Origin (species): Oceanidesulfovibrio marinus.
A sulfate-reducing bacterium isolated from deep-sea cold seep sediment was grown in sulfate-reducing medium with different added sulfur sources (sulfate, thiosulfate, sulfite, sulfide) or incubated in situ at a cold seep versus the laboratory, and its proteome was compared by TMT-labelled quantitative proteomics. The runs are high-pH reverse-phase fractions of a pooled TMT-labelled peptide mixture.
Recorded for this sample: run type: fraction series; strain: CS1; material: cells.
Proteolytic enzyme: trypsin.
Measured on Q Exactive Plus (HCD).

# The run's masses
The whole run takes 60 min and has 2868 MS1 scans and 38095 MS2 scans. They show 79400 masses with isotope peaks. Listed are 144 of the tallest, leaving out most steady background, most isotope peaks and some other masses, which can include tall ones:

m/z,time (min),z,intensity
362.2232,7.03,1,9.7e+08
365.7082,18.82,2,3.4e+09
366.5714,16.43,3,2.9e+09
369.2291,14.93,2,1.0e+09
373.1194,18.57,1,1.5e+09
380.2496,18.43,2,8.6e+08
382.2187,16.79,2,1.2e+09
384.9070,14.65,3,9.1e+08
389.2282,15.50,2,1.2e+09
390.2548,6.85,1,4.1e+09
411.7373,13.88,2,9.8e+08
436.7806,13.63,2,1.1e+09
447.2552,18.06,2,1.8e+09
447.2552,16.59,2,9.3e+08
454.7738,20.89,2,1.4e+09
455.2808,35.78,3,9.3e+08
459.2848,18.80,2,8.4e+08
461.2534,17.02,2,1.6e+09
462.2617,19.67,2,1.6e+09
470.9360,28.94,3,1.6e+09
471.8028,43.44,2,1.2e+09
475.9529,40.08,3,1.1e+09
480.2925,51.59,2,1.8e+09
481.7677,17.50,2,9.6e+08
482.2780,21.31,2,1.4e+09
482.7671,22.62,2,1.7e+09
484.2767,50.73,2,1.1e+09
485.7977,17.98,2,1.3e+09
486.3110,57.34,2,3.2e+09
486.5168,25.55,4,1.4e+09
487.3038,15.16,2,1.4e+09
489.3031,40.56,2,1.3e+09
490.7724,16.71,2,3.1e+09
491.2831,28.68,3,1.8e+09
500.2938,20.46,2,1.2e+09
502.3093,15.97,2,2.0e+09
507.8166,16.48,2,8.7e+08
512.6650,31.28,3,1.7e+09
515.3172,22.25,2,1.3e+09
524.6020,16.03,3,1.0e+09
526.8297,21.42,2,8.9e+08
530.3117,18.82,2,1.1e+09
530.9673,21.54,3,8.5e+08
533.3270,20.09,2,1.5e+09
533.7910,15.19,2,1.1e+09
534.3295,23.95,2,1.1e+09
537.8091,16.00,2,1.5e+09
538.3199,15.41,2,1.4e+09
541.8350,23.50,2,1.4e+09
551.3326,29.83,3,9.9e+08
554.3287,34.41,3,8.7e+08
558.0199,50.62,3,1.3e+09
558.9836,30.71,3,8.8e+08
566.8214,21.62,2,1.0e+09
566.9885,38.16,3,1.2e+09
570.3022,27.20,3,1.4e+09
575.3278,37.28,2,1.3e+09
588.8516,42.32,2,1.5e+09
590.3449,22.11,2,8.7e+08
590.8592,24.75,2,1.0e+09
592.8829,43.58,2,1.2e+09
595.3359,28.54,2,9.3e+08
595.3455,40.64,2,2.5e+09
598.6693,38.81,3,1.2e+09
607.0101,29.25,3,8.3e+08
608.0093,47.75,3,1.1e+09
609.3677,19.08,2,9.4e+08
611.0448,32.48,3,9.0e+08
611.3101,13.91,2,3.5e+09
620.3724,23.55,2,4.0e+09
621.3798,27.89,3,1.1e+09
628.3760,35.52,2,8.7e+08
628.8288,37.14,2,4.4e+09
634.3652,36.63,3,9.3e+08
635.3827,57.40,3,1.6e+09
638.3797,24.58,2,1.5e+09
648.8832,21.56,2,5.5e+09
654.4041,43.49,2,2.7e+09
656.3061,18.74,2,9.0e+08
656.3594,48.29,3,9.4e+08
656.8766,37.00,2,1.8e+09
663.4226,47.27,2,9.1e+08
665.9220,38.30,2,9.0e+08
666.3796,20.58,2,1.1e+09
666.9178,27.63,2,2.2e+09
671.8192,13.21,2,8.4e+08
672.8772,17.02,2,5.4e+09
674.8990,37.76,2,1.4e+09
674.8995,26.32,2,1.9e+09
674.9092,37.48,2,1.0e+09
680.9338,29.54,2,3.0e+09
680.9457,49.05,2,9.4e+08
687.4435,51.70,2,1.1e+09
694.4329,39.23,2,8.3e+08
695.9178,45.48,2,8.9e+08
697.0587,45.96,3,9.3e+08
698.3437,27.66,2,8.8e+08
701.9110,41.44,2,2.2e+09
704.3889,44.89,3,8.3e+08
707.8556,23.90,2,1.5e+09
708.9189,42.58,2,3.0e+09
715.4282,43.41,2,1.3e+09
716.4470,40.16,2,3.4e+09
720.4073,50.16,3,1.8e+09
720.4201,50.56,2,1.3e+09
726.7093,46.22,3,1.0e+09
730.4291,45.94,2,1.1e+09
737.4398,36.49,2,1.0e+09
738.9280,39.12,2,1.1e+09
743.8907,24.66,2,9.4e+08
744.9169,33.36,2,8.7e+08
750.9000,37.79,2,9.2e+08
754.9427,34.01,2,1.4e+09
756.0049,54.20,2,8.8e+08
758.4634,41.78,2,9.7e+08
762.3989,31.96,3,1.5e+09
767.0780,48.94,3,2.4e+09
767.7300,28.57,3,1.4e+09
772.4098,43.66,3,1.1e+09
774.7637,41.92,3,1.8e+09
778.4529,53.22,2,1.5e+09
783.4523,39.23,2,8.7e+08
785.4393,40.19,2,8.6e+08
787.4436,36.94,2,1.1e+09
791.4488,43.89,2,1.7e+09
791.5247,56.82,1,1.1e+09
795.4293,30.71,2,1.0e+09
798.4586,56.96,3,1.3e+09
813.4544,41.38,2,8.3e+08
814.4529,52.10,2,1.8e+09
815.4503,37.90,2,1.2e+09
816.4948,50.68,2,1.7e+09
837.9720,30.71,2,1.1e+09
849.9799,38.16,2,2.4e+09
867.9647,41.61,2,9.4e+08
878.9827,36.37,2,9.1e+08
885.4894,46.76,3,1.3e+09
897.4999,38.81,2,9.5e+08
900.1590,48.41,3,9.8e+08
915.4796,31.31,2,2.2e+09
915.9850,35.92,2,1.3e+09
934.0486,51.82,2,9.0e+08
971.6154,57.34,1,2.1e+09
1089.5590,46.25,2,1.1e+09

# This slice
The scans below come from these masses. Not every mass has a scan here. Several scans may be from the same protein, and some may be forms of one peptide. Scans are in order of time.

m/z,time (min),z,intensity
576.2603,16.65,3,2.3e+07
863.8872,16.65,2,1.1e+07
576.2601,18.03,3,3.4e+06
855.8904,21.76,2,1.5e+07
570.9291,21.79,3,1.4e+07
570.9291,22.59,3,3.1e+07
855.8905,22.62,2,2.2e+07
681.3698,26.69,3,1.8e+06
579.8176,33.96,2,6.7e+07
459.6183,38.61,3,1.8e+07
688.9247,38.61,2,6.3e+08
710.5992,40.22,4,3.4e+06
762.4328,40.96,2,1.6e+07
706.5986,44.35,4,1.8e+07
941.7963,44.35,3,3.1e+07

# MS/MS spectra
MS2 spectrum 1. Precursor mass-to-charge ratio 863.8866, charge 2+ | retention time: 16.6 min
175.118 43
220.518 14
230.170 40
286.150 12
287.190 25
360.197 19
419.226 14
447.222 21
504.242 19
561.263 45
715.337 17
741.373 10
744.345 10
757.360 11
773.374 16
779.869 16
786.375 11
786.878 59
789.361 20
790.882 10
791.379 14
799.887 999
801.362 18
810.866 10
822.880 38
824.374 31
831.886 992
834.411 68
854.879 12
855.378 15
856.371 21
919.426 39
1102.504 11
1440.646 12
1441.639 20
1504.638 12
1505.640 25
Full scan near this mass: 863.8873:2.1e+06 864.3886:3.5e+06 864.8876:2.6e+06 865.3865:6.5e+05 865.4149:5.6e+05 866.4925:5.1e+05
Call: (+229.16)-GC(+57.02)GGPGFGPGM(+15.99)M(+15.99)GQR
Confidence in the match: probable, 90%
Protein: Periplasmic heavy metal sensor (E8L03_14765, A0ABX6NHL0)
Fragment matches: precursor-CH4SO^2+ 831.886; b4 561.263; y1 175.118; intact tag 230.170; b8 919.426; b1 287.190; b2 447.222; y3 360.197; b3 504.242; y8-CH4SO 801.362; b6 715.337; precursor-NH3^2+ 855.378; a2 419.226; y2-NH3 286.150; precursor-H2O^2+ 854.879; y11-CH4SO 1102.504; y7-CH4SO 744.345

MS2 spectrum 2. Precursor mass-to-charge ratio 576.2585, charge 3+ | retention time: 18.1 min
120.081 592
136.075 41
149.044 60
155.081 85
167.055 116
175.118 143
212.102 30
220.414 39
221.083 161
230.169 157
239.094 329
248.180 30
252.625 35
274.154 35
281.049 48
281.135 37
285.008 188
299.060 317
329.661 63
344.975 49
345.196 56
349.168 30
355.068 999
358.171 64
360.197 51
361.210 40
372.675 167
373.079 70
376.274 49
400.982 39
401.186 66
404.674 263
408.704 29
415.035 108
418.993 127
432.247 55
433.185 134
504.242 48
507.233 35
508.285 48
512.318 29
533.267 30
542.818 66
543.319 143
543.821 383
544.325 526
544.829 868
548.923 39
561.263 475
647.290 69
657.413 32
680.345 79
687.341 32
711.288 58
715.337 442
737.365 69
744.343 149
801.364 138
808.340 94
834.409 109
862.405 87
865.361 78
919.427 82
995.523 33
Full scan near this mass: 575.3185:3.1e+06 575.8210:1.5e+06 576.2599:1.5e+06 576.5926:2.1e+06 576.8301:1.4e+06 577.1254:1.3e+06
Same neutral mass as scan 1, in a different charge state. The peaks in common include that scan's b3, b4, b6, b8, y1 and y3.
Call: (+229.16)-GC(+57.02)GGPGFGPGM(+15.99)M(+15.99)GQR
Confidence in the match: confident, 99%
Protein: Periplasmic heavy metal sensor (E8L03_14765, A0ABX6NHL0)
Fragment matches: imm F 120.081; b4 561.263; b6 715.337; y7^2+ 404.674; y7-CH4SO^2+ 372.675; intact tag 230.169; y7-CH4SO 744.343; y1 175.118; y8-CH4SO 801.364; y8^2+ 433.185; a7 834.409; y7 808.340; b7 862.405; b8 919.427; y8 865.361; y6-CH4SO 647.290; y8-CH4SO^2+ 401.186; y6 711.288; y3 360.197; b3 504.242; y4 507.233; a6 687.341; GGP internal 212.102; a4 533.267

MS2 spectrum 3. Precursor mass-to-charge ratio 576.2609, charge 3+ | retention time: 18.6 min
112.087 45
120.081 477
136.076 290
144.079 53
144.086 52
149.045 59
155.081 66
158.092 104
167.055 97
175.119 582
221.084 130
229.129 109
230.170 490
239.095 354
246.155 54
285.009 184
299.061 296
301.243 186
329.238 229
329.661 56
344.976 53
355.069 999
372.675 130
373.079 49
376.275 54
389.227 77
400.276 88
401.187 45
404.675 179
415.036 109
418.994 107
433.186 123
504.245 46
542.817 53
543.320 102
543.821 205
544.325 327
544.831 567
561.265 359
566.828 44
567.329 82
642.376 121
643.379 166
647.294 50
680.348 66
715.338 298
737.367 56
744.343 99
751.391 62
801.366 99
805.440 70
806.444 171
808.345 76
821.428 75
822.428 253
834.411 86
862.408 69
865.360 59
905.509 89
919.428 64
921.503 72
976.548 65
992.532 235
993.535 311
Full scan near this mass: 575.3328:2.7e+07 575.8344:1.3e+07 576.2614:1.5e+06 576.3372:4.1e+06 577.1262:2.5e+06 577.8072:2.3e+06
The same neutral mass as scan 1, at another charge, but 2 min later. The peaks in common include that scan's b3, b4, b6, b8 and y1.
Call: (+229.16)-GC(+57.02)GGPGFGPGM(+15.99)M(+15.99)GQR
Confidence in the match: probable, 90%
Protein: Periplasmic heavy metal sensor (E8L03_14765, A0ABX6NHL0)
Fragment matches: y1 175.119; intact tag 230.170; imm F 120.081; b4 561.265; b6 715.338; y7^2+ 404.675; y7-CH4SO^2+ 372.675; y8^2+ 433.186; y1-NH3 158.092; y7-CH4SO 744.343; y8-CH4SO 801.366; a7 834.411; y7 808.345; b7 862.408; b8 919.428; y8 865.360; y6-CH4SO 647.294; b3 504.245; y8-CH4SO^2+ 401.187; imm R-NH3 112.087

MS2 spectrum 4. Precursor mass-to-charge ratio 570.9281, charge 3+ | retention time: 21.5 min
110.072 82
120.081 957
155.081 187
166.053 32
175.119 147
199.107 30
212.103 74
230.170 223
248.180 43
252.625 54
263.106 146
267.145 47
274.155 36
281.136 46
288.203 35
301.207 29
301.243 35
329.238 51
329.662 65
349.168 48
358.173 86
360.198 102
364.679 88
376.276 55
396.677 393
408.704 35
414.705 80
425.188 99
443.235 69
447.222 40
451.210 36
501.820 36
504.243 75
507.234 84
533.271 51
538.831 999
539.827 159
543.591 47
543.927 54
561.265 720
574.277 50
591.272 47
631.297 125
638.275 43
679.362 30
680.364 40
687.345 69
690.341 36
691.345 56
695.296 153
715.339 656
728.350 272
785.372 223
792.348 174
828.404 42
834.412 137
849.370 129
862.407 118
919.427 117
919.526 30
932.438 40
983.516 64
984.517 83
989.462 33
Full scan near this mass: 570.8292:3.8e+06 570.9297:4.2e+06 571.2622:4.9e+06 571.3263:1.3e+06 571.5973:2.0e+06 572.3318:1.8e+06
Compared with scan 2, this peptide measures about 15.99 Da lighter. Recurring here: that scan's b3, b4, b6, b7, b8, y1, y3 and y4. Moved by the same mass, divided by the ion's charge: scan 2's y6 to 695.296, y7 to 792.348, y7^2+ to 396.677, y8 to 849.370, y8^2+ to 425.188.
Call: (+229.16)-GC(+57.02)GGPGFGPGMM(+15.99)GQR
Confidence in the match: probable, 95%
Protein: Periplasmic heavy metal sensor (E8L03_14765, A0ABX6NHL0)
Fragment matches: imm F 120.081; b4 561.265; b6 715.339; y7^2+ 396.677; y7-CH4SO 728.350; y8-CH4SO 785.372; intact tag 230.170; GP internal 155.081; y7 792.348; y6 695.296; y1 175.119; a7 834.412; y8 849.370; y6-CH4SO 631.297; b7 862.407; b8 919.427; y3 360.198; y8^2+ 425.188; y7-CH4SO^2+ 364.679; y4 507.234; b3 504.243; GGP internal 212.103; a6 687.345; y4-CH4SO 443.235; a4 533.271; y5-CH4SO 574.277; y5 638.275; b2 447.222; y9-CH4SO 932.438; y10-CH4SO 989.462

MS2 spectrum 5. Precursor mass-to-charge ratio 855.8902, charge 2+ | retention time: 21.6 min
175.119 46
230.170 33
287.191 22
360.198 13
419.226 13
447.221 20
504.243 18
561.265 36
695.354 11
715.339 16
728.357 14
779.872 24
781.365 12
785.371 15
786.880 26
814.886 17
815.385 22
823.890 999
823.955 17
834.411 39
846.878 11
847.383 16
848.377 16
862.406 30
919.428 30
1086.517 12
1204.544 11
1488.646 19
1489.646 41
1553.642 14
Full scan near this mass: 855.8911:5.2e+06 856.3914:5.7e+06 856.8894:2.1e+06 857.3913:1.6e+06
The same neutral mass as scan 4, in a different charge state and at about the same time. Recurring here: scan 4's b2, b3, b4, b6, b7, b8, y1 and y3.
Call: (+229.16)-GC(+57.02)GGPGFGPGMM(+15.99)GQR
Confidence in the match: probable, 90%
Alternative assignments: (+229.16)-GC(+57.02)GGPGFGPGM(+15.99)MGQR, unlikely, 5%
Protein: Periplasmic heavy metal sensor (E8L03_14765, A0ABX6NHL0)
Fragment matches for the leading candidate: precursor-CH4SO^2+ 823.890; y1 175.119; a7 834.411; b4 561.265; intact tag 230.170; b8 919.428; b7 862.406; b1 287.191; b2 447.221; b3 504.243; b6 715.339; precursor-H2O^2+ isotope 847.383; y8-CH4SO 785.371; y3 360.198; a2 419.226; y11-CH4SO 1086.517; precursor-H2O^2+ 846.878; b11 1204.544

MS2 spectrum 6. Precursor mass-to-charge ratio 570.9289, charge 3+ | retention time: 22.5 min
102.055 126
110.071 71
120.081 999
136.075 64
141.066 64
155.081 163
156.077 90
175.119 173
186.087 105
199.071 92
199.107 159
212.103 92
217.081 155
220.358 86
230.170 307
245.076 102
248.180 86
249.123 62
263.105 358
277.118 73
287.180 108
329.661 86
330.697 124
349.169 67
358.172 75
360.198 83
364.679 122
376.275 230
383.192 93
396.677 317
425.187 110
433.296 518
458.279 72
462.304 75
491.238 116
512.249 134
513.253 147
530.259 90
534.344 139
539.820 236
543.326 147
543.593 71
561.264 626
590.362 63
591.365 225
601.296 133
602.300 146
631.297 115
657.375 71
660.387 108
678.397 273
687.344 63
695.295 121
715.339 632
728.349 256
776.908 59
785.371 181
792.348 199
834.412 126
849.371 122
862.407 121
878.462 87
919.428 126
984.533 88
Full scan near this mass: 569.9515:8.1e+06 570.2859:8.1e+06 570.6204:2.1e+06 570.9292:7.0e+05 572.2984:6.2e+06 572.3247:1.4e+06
Same neutral mass as scan 5, at another charge. A modification may sit on another residue here, which would move the fragments between the two sites. Shared peaks include scan 5's b4, b6, b7, b8, y1 and y3.
Call: (+229.16)-GC(+57.02)GGPGFGPGM(+15.99)MGQR
Confidence in the match: probable, 85%
Alternative assignments: (+229.16)-GC(+57.02)GGPGFGPGMM(+15.99)GQR, unlikely, 10%
Protein: Periplasmic heavy metal sensor (E8L03_14765, A0ABX6NHL0)
Fragment matches for the leading candidate: imm F 120.081; b6 715.339; b4 561.264; y7^2+ 396.677; intact tag 230.170; y7-CH4SO 728.349; y7 792.348; y8-CH4SO 785.371; y1 175.119; b8 919.428; a7 834.412; y8 849.371; y7-CH4SO^2+ 364.679; y6 695.295; b7 862.407; y4 491.238; y6-CH4SO 631.297; y8^2+ 425.187; GGP internal 212.103; y3 360.198; a6 687.344

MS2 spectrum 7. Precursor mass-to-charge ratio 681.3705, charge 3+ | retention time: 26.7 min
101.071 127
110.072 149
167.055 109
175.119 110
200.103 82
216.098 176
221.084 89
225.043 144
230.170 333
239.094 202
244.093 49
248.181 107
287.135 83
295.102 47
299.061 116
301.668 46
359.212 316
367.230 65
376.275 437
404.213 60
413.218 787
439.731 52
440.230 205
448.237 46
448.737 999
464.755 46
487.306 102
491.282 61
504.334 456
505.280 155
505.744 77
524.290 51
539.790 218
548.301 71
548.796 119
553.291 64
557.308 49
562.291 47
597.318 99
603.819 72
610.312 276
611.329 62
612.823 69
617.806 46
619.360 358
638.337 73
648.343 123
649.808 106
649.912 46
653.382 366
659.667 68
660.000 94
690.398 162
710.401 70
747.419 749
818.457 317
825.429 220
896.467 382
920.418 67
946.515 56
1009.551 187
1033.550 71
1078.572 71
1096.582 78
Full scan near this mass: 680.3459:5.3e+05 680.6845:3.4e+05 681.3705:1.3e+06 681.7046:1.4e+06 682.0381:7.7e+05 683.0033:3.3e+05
Call: (+229.16)-HTELDALSQAGADQK(+229.16)
Confidence in the match: confident, 99%
Protein: Periplasmic heavy metal sensor (E8L03_14765, A0ABX6NHL0)
Fragment matches: b6^2+ 448.737; b5^2+ 413.218; y5 747.419; y2 504.334; y1 376.275; b6 896.467; y3 619.360; intact tag 230.170; y6 818.457; b5 825.429; b8-H2O^2+ 539.790; b7 1009.551; SQ internal 216.098; y4 690.398; b7^2+ 505.280; imm H 110.072; imm Q 101.071; b10^2+ 648.343; b8^2+ 548.796; y2-NH3 487.306; b3 597.318; SQA internal 287.135; QA internal 200.103; b8 1096.582; b9-H2O^2+ 603.819; b8-H2O 1078.572; y8 1033.550; b4 710.401; b9^2+ 612.823; b1 367.230; b5-H2O^2+ 404.213; y7 946.515; b6-H2O^2+ 439.731; DQ internal 244.093; y3-NH3^2+ 301.668; y7-H2O^2+ 464.755

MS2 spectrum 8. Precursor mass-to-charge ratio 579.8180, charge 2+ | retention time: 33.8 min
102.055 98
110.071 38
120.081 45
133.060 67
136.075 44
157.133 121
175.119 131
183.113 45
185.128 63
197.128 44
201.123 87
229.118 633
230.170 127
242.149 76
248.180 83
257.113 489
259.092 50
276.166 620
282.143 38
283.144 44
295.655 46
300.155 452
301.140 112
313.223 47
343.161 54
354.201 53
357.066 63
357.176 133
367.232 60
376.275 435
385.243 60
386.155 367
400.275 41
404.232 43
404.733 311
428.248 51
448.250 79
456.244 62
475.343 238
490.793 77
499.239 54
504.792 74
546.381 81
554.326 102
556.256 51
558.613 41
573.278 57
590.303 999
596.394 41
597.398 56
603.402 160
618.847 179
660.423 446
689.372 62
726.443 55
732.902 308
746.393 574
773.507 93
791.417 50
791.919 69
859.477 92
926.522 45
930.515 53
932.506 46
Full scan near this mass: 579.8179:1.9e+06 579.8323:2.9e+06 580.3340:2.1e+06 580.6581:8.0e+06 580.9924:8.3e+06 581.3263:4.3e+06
Call: LDAIGVPGGFGR
Confidence in the match: confident, 99%
Protein: Periplasmic heavy metal sensor (E8L03_14765, A0ABX6NHL0)
Fragment matches: y6 590.303; b2 229.118; y8 746.393; b3 300.155; DAIG internal 357.176; y1 175.119; y9 859.477; a2 201.123; AIG internal 242.149; y7 689.372; IGVP internal 367.232; y6-NH3 573.278; y10 930.515; y6^2+ 295.655; imm F 120.081; b3-H2O 282.143

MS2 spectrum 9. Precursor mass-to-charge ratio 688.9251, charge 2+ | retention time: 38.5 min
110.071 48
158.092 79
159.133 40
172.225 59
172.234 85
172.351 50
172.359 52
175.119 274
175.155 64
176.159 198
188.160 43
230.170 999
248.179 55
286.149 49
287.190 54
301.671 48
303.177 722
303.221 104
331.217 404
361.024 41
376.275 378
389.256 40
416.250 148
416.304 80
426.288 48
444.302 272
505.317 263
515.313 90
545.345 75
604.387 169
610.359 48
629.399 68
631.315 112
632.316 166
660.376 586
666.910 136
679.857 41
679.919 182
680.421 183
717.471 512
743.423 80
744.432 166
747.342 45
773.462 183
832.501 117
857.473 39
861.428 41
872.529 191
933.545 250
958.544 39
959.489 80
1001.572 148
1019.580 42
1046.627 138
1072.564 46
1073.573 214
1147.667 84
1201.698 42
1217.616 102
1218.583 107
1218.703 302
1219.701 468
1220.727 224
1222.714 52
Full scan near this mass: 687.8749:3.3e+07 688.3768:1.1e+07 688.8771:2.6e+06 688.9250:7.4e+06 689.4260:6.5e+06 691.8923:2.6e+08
Call: (+229.16)-TITDLVEK(+229.16)
Confidence in the match: confident, 99%
Protein: Periplasmic heavy metal sensor (E8L03_14765, A0ABX6NHL0)
Fragment matches: intact tag 230.170; b4 660.376; y4 717.471; b1 331.217; y1 376.275; b2 444.302; y2 505.317; y6 933.545; b6 872.529; precursor-H2O^2+ isotope 680.421; b5 773.462; precursor-H2O^2+ 679.919; y3 604.387; b7 1001.572; y7 1046.627; y5 832.501; a1 303.221; a2 416.304; b3 545.345; b2-H2O 426.288
Probably mixed in: (+229.16)-WVLDNVDGAR, 2+, precursor 687.37. Ions: y1 175.119; y3 303.177; y6 631.315; b4 743.423; b5 857.473

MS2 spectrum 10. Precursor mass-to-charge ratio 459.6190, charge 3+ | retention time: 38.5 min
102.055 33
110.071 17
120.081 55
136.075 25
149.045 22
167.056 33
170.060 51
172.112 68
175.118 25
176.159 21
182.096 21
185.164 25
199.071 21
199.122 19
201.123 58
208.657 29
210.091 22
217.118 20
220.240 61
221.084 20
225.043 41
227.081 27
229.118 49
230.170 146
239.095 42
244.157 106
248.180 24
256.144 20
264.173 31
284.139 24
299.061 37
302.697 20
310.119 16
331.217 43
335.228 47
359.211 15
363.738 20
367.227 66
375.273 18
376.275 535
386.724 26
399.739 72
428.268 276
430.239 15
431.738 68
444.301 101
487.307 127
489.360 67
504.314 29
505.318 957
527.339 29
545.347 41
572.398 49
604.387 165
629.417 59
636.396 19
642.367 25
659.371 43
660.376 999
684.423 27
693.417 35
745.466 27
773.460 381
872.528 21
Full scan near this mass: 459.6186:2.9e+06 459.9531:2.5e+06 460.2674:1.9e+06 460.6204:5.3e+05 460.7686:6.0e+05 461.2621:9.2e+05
Same neutral mass as scan 9, in a different charge state and at about the same time. Shared peaks include scan 9's b2, b3, b4, b5, b6, y1, y2 and y3.
Call: (+229.16)-TITDLVEK(+229.16)
Confidence in the match: confident, 99%
Protein: Periplasmic heavy metal sensor (E8L03_14765, A0ABX6NHL0)
Fragment matches: b4 660.376; y2 505.318; y1 376.275; b5 773.460; y3 604.387; intact tag 230.170; y2-H2O 487.307; y2-H2O^2+ 244.157; b2 444.301; DL-CO internal 201.123; DL internal 229.118; b1 331.217; b3 545.347; imm E 102.055; b3-H2O 527.339; a5 745.466; b4-H2O 642.367; b6 872.528; y3^2+ 302.697

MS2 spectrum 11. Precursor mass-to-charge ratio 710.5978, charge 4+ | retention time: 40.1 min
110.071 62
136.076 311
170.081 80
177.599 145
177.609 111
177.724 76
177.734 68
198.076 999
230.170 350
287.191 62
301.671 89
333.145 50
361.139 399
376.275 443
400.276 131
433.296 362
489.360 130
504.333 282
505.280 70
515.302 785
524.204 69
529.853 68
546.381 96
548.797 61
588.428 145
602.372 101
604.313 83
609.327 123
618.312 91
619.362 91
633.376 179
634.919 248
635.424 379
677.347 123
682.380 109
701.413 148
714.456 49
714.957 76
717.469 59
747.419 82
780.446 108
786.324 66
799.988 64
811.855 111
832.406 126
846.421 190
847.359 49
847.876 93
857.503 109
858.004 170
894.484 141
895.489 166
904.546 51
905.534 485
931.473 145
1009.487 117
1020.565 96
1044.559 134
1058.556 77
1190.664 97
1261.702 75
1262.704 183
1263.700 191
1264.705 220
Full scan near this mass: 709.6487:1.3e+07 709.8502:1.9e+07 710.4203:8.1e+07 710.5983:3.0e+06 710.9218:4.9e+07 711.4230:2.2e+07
Against scan 7, this peptide measures about 797.27 Da heavier. The peaks in common include scan 7's y1, y2, y3 and y5. Shifted by that mass, divided by the ion's charge: scan 7's b5^2+ to 811.855 (b11^2+ here), b6^2+ to 847.359 (b12^2+ here).
Call: (+229.16)-DDM(+15.99)WAYHTELDALSQAGADQK(+229.16)
Confidence in the match: probable, 90%
Protein: Periplasmic heavy metal sensor (E8L03_14765, A0ABX6NHL0)
Fragment matches: y1 376.275; intact tag 230.170; imm Y 136.076; y2 504.333; y20^3+ 832.406; y10^2+ 609.327; b11^2+ 811.855; y3 619.362; y3-NH3^2+ 301.671; y5 747.419; imm H 110.071; b12^2+ 847.359
Probably mixed in: (+229.16)-GIDGMEVLK(+229.16), 2+, precursor 710.42. Ions: b2 400.276; y2 489.360; b3 515.302; y3 588.428; y4 717.469; y6 905.534; b7 931.473; b8 1044.559

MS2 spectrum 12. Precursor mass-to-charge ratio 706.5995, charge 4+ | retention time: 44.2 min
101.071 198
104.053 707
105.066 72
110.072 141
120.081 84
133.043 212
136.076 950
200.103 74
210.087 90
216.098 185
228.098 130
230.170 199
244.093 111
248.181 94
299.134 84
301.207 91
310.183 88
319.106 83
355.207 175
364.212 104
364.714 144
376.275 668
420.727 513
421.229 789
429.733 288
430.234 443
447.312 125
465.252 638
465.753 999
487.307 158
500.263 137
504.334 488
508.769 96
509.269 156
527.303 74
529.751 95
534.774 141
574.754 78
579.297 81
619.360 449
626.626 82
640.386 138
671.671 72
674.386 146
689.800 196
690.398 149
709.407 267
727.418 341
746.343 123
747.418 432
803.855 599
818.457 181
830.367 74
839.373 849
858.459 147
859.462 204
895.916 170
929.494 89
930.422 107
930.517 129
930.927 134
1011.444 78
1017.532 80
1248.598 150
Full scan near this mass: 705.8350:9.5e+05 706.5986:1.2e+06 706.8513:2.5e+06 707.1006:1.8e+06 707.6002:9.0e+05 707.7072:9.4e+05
Compared with scan 11, this peptide measures about 15.99 Da lighter. Recurring here: scan 11's y1, y2, y3 and y5. Shifted by that mass, divided by the ion's charge: that scan's b11^2+ to 803.855, b12^2+ to 839.373.
Call: (+229.16)-DDMWAYHTELDALSQAGADQK(+229.16)
Confidence in the match: confident, 99%
Protein: Periplasmic heavy metal sensor (E8L03_14765, A0ABX6NHL0)
Fragment matches: imm Y 136.076; b12^2+ 839.373; imm M 104.053; y1 376.275; y7-NH3^2+ 465.252; b11^2+ 803.855; y2 504.334; y3 619.360; y5 747.418; intact tag 230.170; imm Q 101.071; b9^2+ 689.800; SQ internal 216.098; y6 818.457; b13^2+ 895.916; y2-NH3 487.307; y4 690.398; imm H 110.072; b14-H2O^2+ isotope 930.927; b10^2+ 746.343; DQ internal 244.093; b14-H2O^2+ 930.422; y7-NH3 929.494; y3^2+ 310.183; b7^2+ 574.754; b6 1011.444; b5-H2O 830.367; QA internal 200.103

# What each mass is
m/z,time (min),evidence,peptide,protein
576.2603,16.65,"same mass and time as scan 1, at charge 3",(+229.16)-GC(+57.02)GGPGFGPGM(+15.99)M(+15.99)GQR,Periplasmic heavy metal sensor (A0ABX6NHL0)
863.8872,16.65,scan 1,(+229.16)-GC(+57.02)GGPGFGPGM(+15.99)M(+15.99)GQR,Periplasmic heavy metal sensor (A0ABX6NHL0)
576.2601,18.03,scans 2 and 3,(+229.16)-GC(+57.02)GGPGFGPGM(+15.99)M(+15.99)GQR,Periplasmic heavy metal sensor (A0ABX6NHL0)
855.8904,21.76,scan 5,(+229.16)-GC(+57.02)GGPGFGPGMM(+15.99)GQR (site uncertain),Periplasmic heavy metal sensor (A0ABX6NHL0)
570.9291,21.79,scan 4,(+229.16)-GC(+57.02)GGPGFGPGMM(+15.99)GQR,Periplasmic heavy metal sensor (A0ABX6NHL0)
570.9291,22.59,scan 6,(+229.16)-GC(+57.02)GGPGFGPGM(+15.99)MGQR (site uncertain),Periplasmic heavy metal sensor (A0ABX6NHL0)
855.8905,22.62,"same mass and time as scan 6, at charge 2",(+229.16)-GC(+57.02)GGPGFGPGM(+15.99)MGQR (site uncertain),Periplasmic heavy metal sensor (A0ABX6NHL0)
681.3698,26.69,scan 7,(+229.16)-HTELDALSQAGADQK(+229.16),Periplasmic heavy metal sensor (A0ABX6NHL0)
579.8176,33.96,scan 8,LDAIGVPGGFGR,Periplasmic heavy metal sensor (A0ABX6NHL0)
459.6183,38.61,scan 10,(+229.16)-TITDLVEK(+229.16),Periplasmic heavy metal sensor (A0ABX6NHL0)
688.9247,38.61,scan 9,(+229.16)-TITDLVEK(+229.16),Periplasmic heavy metal sensor (A0ABX6NHL0)
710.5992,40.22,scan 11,(+229.16)-DDM(+15.99)WAYHTELDALSQAGADQK(+229.16),Periplasmic heavy metal sensor (A0ABX6NHL0)
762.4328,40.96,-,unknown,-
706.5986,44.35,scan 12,(+229.16)-DDMWAYHTELDALSQAGADQK(+229.16),Periplasmic heavy metal sensor (A0ABX6NHL0)
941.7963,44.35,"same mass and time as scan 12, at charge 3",(+229.16)-DDMWAYHTELDALSQAGADQK(+229.16),Periplasmic heavy metal sensor (A0ABX6NHL0)

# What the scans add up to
- Scans 1, 2, 3, 4, 5, 6, 7, 8, 9, 10, 11 and 12: 5 peptides of Periplasmic heavy metal sensor (E8L03_14765, A0ABX6NHL0). These scans cover residues 72-100 and 119-145 of its 195 residues.